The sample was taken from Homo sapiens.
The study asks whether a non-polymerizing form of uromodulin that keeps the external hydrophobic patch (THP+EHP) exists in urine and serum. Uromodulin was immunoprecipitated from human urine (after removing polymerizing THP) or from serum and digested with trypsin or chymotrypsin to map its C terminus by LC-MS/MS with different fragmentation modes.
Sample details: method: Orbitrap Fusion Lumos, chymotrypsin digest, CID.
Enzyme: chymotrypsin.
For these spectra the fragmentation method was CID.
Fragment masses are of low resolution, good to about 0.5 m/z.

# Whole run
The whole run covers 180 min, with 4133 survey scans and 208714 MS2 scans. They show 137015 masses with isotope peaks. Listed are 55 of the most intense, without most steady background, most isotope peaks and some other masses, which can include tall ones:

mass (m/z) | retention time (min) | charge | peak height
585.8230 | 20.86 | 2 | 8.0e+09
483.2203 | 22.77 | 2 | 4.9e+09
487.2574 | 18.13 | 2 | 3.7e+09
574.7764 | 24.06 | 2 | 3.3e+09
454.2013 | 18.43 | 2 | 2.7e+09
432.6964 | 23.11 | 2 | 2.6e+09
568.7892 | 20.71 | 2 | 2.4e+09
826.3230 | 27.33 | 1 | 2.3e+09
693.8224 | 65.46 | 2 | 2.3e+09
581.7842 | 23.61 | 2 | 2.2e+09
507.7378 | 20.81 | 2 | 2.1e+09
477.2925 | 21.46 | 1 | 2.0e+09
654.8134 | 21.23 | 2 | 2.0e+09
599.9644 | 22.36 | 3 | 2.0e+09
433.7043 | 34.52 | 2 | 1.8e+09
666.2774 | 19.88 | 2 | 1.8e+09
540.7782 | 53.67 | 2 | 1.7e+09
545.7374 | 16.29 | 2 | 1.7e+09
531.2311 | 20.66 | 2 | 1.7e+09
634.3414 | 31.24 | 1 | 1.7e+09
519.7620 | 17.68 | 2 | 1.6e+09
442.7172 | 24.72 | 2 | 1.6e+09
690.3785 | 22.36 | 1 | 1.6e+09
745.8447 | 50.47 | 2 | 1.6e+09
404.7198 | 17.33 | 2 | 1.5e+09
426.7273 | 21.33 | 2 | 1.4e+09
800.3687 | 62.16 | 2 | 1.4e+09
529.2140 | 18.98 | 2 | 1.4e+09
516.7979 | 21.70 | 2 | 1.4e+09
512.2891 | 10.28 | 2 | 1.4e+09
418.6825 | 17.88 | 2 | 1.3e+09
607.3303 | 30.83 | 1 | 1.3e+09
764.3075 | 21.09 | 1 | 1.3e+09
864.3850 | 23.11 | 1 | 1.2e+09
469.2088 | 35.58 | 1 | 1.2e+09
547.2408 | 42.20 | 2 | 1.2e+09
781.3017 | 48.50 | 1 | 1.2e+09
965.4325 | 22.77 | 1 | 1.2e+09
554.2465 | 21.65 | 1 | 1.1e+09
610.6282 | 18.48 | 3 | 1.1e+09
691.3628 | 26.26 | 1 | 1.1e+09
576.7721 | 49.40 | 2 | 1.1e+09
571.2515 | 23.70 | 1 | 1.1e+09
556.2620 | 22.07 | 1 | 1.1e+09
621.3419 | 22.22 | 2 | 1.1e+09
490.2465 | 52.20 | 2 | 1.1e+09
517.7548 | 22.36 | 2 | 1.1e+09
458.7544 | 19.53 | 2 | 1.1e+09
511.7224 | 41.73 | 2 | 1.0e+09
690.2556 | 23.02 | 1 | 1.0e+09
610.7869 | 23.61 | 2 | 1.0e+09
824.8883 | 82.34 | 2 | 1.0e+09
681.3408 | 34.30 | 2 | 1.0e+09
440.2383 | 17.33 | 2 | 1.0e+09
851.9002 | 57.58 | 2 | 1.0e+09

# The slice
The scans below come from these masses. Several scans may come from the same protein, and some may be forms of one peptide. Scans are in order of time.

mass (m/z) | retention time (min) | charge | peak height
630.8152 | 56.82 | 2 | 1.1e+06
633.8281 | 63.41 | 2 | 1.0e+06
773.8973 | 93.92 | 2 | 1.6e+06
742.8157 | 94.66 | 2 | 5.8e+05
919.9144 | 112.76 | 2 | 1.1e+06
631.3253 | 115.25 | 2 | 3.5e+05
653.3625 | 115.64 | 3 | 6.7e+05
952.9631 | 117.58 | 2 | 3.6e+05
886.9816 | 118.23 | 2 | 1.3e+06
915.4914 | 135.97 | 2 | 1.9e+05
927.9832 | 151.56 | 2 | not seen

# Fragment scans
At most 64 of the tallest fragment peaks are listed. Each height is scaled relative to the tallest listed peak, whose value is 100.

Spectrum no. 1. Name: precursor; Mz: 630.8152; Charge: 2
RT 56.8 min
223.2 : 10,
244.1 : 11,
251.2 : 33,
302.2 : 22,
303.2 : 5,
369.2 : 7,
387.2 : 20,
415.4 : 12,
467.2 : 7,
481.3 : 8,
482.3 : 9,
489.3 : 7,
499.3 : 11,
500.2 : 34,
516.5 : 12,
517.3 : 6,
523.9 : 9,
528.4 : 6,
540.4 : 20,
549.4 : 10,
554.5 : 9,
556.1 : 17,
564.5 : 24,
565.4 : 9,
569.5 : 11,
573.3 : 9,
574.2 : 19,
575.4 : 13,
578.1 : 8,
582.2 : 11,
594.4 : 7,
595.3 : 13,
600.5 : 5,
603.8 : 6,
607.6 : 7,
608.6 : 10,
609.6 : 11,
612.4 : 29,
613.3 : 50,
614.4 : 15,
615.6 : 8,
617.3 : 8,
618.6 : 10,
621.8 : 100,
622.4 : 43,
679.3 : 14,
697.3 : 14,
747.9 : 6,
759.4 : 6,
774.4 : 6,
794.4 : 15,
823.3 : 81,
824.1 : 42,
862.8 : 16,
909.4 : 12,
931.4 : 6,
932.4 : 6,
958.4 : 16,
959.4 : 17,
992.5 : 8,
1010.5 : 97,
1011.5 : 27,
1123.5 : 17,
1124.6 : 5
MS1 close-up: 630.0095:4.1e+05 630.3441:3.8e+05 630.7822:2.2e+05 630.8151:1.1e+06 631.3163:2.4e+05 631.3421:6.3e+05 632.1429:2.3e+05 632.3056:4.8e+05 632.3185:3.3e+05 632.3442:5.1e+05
Peak labels: y4 564.5, y5 679.3, y6 794.4, y7 909.4, y8 1010.5, y9 1123.5, b2 251.2, b4 467.2, b5 582.2, b6 697.3, b9^2 540.4, y8-H2O 992.5, a2 223.2, p-H2O^2 621.8, y4 13C 565.4, y8 13C 1011.5, y9 13C 1124.6
Possible peptides:
- HLTDDDLLRY [0.99]
Protein: 1,4-alpha-glucan-branching enzyme (GBE1, Q04446)

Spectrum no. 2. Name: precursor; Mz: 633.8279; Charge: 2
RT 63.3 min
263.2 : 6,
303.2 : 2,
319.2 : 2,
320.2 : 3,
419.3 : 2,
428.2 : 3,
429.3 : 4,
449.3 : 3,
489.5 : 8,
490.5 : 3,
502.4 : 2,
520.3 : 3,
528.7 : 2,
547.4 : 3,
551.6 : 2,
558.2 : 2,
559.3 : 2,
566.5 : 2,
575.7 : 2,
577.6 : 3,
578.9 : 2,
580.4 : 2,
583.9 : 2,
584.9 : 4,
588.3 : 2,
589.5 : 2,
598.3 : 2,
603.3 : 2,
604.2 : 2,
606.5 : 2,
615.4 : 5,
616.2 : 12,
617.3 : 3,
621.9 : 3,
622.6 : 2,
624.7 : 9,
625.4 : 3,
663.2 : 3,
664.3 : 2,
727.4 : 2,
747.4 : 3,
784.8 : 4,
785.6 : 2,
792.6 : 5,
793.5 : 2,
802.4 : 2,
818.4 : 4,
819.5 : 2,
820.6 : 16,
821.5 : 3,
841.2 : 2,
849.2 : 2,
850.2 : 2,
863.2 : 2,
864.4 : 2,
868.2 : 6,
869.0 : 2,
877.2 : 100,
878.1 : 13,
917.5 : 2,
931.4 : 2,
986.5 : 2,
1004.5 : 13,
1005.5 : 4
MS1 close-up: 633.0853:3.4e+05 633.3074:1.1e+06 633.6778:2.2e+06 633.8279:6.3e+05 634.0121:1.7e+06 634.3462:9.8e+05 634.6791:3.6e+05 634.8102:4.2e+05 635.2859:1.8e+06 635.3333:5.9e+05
Peak labels: y2 263.2, y7 747.4, y8 818.4, b4 449.3, b5 520.3, b10 1004.5, b5-H2O 502.4, p-H2O^2 624.7, y8 13C 819.5, b10 13C 1005.5
Possible peptides:
- HVVIAGPQDSPF [0.99]
Protein: Ubiquitin-conjugating enzyme E2 N (UBE2N, P61088)

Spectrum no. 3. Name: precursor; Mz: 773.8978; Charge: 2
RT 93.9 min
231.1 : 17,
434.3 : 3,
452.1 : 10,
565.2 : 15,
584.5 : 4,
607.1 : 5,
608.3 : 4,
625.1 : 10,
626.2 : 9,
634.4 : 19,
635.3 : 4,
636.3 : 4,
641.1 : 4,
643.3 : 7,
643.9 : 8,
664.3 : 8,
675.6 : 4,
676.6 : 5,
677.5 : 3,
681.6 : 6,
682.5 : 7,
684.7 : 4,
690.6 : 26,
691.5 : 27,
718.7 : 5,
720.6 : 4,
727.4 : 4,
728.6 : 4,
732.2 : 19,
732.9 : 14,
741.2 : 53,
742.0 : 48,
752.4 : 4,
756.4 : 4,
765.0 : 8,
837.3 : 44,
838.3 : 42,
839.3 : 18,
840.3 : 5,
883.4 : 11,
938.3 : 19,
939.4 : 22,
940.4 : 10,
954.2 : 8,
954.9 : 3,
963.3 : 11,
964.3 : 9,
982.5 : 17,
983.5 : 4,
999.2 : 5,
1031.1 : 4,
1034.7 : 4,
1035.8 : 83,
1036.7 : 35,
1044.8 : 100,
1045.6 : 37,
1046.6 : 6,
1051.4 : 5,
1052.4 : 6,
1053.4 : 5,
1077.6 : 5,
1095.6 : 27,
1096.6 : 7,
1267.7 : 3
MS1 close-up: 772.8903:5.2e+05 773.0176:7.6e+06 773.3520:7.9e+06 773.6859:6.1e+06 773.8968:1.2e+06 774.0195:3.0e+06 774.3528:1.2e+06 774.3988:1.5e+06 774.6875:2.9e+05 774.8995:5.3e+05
Peak labels: y5 452.1, y6 565.2, y7 664.3, b8 883.4, b9 982.5, b10 1095.6, b12 1267.7, b12^2 634.4, b14^2 691.5, b7-H2O 752.4, b10-H2O 1077.6, p-H2O^2 765.0, b9 13C 983.5, b10 13C 1096.6
Possible peptides:
- ERLNAGEIVIGDGGF [0.99]
Protein: Betaine--homocysteine S-methyltransferase 1 (BHMT, Q93088)

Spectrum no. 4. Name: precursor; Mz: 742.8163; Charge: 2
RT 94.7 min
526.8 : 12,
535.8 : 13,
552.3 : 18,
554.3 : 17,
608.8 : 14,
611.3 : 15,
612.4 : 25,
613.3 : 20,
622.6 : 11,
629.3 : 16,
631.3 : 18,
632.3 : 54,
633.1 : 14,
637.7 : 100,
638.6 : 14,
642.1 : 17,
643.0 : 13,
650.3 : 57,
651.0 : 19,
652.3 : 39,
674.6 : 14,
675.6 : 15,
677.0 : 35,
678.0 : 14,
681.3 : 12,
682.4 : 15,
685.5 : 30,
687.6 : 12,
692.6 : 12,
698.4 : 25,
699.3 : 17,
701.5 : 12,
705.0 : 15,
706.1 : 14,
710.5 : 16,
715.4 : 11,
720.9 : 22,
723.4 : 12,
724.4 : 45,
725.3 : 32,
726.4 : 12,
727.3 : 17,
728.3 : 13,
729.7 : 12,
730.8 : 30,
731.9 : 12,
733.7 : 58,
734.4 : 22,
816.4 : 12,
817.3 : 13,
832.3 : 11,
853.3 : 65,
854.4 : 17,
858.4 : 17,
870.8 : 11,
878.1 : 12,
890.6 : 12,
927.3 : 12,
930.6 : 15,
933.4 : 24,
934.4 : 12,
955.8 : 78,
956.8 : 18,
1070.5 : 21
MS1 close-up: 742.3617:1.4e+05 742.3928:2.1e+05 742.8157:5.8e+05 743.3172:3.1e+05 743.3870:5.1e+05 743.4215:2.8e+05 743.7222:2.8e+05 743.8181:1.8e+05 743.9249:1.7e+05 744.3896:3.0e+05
Peak labels: y5 632.3, y7 933.4, y8 1070.5, y10^2 685.5, b4 552.3, b6 853.3, b10^2 652.3, p-H2O^2 733.7, y5 13C 633.1, b6 13C 854.4, y7 13C 934.4
Possible peptides:
- DWIHWDPEHSY [0.99]
Protein: 1,4-alpha-glucan-branching enzyme (GBE1, Q04446)

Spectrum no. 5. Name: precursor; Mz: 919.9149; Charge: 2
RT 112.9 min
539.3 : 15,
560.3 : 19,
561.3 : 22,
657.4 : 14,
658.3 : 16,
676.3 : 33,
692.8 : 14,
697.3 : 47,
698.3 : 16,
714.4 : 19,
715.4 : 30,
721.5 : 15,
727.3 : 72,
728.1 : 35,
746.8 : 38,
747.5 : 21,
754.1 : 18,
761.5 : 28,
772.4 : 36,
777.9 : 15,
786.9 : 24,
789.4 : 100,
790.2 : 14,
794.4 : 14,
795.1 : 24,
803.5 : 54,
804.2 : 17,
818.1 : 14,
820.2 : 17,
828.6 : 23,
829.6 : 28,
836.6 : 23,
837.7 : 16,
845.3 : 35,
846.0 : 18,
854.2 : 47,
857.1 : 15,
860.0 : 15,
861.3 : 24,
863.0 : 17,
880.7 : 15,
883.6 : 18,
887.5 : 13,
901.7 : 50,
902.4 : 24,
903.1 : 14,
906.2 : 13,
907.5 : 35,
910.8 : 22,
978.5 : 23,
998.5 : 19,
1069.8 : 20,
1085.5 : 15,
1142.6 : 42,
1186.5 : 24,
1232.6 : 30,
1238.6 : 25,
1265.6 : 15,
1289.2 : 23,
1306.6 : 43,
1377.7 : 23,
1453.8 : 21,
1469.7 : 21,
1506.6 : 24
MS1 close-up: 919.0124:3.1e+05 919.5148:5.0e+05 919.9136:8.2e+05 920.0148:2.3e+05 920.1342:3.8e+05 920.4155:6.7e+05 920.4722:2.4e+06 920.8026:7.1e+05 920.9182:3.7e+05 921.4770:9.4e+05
Peak labels: y6 747.5, y7 861.3, y10 1142.6, y13 1469.7, b7 697.3, b8 794.4, b10 978.5, b13 1306.6, b14 1377.7, b15 1506.6, p-H2O^2 910.8, b7 13C 698.3
Possible peptides:
- SAPNPDDPLANDVAEQW [0.99]
Protein: Ubiquitin-conjugating enzyme E2 N (UBE2N, P61088)

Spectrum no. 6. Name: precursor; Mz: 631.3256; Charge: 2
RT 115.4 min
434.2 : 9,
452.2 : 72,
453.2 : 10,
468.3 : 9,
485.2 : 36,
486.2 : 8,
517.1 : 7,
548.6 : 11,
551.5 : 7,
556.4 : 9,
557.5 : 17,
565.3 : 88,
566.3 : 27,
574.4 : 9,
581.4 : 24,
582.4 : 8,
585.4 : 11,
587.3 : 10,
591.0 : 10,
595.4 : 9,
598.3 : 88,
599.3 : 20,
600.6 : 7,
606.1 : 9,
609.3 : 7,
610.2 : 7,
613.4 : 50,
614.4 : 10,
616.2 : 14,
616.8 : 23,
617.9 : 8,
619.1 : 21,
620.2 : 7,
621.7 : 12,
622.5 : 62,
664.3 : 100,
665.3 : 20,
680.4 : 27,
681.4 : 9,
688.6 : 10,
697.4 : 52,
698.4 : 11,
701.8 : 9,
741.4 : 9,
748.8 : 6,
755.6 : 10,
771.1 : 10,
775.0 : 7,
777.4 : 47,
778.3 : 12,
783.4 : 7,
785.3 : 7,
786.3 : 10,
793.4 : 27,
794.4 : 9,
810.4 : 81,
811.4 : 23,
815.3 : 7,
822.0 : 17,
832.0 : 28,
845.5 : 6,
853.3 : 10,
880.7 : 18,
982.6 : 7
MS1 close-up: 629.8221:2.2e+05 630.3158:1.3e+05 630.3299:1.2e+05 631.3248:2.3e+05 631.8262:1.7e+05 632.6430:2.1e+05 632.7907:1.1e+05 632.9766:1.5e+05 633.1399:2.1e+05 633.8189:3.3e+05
Relative to scan 3, this peptide measures about 285.14 Da lighter. Shared peaks include that scan's y5, y6 and y7. Shifted by that mass: scan 3's b8 to 598.3 (b6 here), b9 to 697.4 (b7 here), b10 to 810.4 (b8 here), b12 to 982.6 (b10 here).
Peak labels: y5 452.2, y6 565.3, y7 664.3, y8 777.4, b5 485.2, b6 598.3, b7 697.4, b8 810.4, b10 982.6, b5-NH3 468.3, b7-NH3 680.4, b8-NH3 793.4, p-H2O^2 622.5, y5 13C 453.2, b5 13C 486.2, y6 13C 566.3, b6 13C 599.3, y7 13C 665.3, b7-NH3 13C 681.4, b7 13C 698.4, y8 13C 778.3, b8-NH3 13C 794.4, b8 13C 811.4
Possible peptides:
- LNAGEIVIGDGGF [0.90]
Protein: Betaine--homocysteine S-methyltransferase 1 (BHMT, Q93088)

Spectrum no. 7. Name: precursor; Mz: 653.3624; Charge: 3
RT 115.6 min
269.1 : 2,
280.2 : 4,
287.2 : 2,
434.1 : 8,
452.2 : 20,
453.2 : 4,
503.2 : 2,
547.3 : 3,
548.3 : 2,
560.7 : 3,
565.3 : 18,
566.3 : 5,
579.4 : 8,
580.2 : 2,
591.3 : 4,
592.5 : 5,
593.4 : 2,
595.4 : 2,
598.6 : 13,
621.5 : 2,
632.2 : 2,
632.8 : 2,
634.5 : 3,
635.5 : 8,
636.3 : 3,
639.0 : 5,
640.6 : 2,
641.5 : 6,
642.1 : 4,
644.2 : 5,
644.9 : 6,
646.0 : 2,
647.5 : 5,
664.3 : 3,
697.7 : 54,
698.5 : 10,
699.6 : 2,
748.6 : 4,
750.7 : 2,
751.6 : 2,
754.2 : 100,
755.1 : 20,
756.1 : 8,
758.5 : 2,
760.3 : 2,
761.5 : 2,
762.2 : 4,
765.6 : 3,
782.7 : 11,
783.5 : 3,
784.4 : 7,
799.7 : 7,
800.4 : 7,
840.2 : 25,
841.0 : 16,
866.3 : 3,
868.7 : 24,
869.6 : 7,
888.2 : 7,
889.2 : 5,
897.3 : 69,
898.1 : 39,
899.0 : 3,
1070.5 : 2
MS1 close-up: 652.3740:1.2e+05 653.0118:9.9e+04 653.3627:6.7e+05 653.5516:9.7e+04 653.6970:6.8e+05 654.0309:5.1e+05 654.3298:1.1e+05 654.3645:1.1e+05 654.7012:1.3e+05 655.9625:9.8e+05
Against scan 3, this peptide measures about 411.28 Da heavier. Shared peaks include that scan's y5, y6 and y7. Shifted by that mass, divided by the ion's charge: that scan's b12^2 to 840.2 (b16^2 here), b14^2 to 897.3 (b18^2 here).
Peak labels: y3 280.2, y5 452.2, y6 565.3, y7 664.3, b11^2 591.3, b13^2 697.7, b14^2 754.2, b15^2 782.7, b16^2 840.2, b17^2 868.7, b18^2 897.3, b18^3 598.6, y5-H2O 434.1, y5 13C 453.2, y6 13C 566.3
Possible peptides:
- KGILERLNAGEIVIGDGGF [0.99]
Protein: Betaine--homocysteine S-methyltransferase 1 (BHMT, Q93088)

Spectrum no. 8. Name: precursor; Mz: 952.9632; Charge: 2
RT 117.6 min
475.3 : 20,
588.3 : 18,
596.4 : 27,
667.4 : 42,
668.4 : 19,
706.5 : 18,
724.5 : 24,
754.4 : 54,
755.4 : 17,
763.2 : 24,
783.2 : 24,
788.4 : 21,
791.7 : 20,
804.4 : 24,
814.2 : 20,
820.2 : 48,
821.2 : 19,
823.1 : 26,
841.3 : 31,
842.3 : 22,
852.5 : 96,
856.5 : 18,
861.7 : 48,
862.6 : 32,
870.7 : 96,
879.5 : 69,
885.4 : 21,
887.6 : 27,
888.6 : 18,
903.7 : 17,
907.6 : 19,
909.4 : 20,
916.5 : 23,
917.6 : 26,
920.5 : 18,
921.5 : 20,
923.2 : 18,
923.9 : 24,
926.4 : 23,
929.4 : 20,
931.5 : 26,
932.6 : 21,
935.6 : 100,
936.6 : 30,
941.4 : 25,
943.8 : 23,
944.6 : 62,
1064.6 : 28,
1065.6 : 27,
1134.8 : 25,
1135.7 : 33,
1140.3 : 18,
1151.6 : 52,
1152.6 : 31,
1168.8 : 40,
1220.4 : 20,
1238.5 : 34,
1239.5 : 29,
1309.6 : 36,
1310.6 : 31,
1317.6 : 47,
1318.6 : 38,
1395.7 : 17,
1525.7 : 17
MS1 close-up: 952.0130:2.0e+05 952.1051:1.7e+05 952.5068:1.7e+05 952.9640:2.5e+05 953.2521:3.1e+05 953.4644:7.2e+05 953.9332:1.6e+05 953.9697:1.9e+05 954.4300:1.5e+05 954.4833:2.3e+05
Peak labels: y7 754.4, y8 841.3, y12 1238.5, y13 1309.6, y17^2 879.5, b5 596.4, b6 667.4, b7 724.5, b9^2 475.3, b10 1064.6, b11 1151.6, b13 1395.7, b7-H2O 706.5, b9-H2O 931.5, a9 921.5, p-H2O^2 943.8, b6 13C 668.4, y7 13C 755.4, b11 13C 1152.6, y12 13C 1239.5, y13 13C 1310.6
Possible peptides:
- FHVVIAGPQDSPFEGGTF [0.99]
Protein: Ubiquitin-conjugating enzyme E2 N (UBE2N, P61088)

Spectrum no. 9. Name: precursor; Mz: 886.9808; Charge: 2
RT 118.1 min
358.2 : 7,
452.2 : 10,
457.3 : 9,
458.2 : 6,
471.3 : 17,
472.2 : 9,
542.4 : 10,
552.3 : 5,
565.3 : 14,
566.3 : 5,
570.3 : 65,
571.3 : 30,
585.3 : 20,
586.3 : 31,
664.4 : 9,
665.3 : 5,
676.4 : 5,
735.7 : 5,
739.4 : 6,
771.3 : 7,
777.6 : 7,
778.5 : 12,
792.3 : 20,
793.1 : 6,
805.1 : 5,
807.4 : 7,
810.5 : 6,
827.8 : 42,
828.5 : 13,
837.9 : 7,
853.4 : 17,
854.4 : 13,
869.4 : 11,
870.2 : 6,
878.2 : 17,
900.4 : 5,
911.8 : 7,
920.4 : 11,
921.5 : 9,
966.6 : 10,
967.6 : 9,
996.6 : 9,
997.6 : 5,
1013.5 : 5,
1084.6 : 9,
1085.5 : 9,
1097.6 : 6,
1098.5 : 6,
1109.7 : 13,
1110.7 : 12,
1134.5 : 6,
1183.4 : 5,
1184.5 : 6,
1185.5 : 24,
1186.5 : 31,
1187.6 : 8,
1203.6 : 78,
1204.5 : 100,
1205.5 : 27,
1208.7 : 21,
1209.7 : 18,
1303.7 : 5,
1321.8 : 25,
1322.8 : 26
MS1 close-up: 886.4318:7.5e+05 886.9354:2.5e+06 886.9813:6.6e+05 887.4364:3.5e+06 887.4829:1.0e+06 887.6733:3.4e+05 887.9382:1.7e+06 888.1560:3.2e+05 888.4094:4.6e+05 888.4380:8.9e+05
Relative to scan 7, this peptide measures about 185.12 Da lighter. Shared peaks include scan 7's y5, y6 and y7.
Peak labels: y5 452.2, y6 565.3, y7 664.4, y8 777.6, b6 739.4, b7 810.5, b9 996.6, b10 1109.7, b11 1208.7, b12 1321.8, b7-H2O 792.3, b12-H2O 1303.7, p-H2O^2 878.2, y6 13C 566.3, y7 13C 665.3, b9 13C 997.6, b11 13C 1209.7, b12 13C 1322.8
Possible peptides:
- ILERLNAGEIVIGDGGF [0.90]
Protein: Betaine--homocysteine S-methyltransferase 1 (BHMT, Q93088)

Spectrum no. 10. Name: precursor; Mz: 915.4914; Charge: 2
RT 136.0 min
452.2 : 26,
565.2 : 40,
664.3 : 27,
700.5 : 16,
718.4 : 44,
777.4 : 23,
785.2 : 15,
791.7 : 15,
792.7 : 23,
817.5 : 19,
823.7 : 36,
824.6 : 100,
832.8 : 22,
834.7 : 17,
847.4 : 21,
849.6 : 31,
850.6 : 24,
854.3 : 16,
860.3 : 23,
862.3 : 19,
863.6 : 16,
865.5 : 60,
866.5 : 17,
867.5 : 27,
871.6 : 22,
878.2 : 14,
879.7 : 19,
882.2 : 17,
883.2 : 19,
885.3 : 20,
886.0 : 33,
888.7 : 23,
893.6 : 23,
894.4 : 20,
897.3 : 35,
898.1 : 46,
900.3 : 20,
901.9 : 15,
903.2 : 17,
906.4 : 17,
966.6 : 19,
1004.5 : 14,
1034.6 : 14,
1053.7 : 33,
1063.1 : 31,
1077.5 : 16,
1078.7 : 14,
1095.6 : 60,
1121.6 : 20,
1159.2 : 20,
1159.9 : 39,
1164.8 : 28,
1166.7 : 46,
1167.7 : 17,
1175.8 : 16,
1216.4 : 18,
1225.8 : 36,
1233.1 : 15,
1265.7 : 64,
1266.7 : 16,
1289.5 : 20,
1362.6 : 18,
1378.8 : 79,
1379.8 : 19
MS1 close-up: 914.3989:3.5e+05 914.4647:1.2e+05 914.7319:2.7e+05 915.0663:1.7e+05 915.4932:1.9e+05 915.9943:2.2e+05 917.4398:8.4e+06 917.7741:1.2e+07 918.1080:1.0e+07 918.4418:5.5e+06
Compared with scan 9, this peptide measures about 57.02 Da heavier. The peaks in common include that scan's y5, y6, y7 and y8. Shifted by that mass: scan 9's b7 to 867.5 (b8 here), b9 to 1053.7 (b10 here), b10 to 1166.7 (b11 here), b11 to 1265.7 (b12 here), b12 to 1378.8 (b13 here).
Peak labels: y5 452.2, y6 565.2, y7 664.3, y8 777.4, y11 1034.6, b8 867.5, b10 1053.7, b11 1166.7, b12 1265.7, b13 1378.8, b14^2 718.4, b8-H2O 849.6, b11 13C 1167.7, b12 13C 1266.7, b13 13C 1379.8
Possible peptides:
- GILERLNAGEIVIGDGGF [0.99]
Protein: Betaine--homocysteine S-methyltransferase 1 (BHMT, Q93088)

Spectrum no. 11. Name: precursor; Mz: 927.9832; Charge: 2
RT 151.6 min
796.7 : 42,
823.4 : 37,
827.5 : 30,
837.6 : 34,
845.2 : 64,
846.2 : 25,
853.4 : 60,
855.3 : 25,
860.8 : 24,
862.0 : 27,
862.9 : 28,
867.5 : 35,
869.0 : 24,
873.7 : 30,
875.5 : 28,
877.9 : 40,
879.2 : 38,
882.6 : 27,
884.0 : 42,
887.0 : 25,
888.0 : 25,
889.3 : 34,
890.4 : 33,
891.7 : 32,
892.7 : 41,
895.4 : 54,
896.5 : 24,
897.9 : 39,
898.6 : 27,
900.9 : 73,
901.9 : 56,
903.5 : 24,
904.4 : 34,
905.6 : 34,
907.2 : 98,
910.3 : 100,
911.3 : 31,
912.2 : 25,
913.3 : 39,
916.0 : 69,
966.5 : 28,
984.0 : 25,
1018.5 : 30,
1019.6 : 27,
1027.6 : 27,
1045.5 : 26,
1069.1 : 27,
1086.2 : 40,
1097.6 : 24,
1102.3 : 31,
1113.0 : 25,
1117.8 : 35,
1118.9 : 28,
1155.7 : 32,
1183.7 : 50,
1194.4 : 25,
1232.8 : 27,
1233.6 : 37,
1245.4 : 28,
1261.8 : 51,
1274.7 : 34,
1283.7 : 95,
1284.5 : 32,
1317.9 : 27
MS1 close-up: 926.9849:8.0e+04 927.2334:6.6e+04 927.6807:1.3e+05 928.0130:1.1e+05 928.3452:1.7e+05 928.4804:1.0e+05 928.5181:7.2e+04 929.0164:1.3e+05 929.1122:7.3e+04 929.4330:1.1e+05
Peak labels: -
Possible peptides: no reliable match

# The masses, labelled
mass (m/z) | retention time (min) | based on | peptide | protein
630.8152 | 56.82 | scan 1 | HLTDDDLLRY | GBE1
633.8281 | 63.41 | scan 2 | HVVIAGPQDSPF | UBE2N
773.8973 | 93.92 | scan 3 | ERLNAGEIVIGDGGF | BHMT
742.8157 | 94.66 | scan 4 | DWIHWDPEHSY | GBE1
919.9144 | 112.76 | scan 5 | SAPNPDDPLANDVAEQW | UBE2N
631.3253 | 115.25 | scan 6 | LNAGEIVIGDGGF | BHMT
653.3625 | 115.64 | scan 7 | KGILERLNAGEIVIGDGGF | BHMT
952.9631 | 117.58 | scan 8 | FHVVIAGPQDSPFEGGTF | UBE2N
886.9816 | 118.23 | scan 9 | ILERLNAGEIVIGDGGF | BHMT
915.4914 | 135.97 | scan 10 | GILERLNAGEIVIGDGGF | BHMT
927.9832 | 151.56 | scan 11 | not assigned | -

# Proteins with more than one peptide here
- Scans 1 and 4: 2 peptides of 1,4-alpha-glucan-branching enzyme (GBE1, Q04446). These scans cover residues 174-184 and 568-577 of its 702 residues.
- Scans 2, 5 and 8: 3 peptides of Ubiquitin-conjugating enzyme E2 N (UBE2N, P61088). These scans cover residues 35-52 and 113-129 of its 152 residues.
- Scans 3, 6, 7, 9 and 10: 5 peptides of Betaine--homocysteine S-methyltransferase 1 (BHMT, Q93088). These scans cover residues 11-29 of its 406 residues.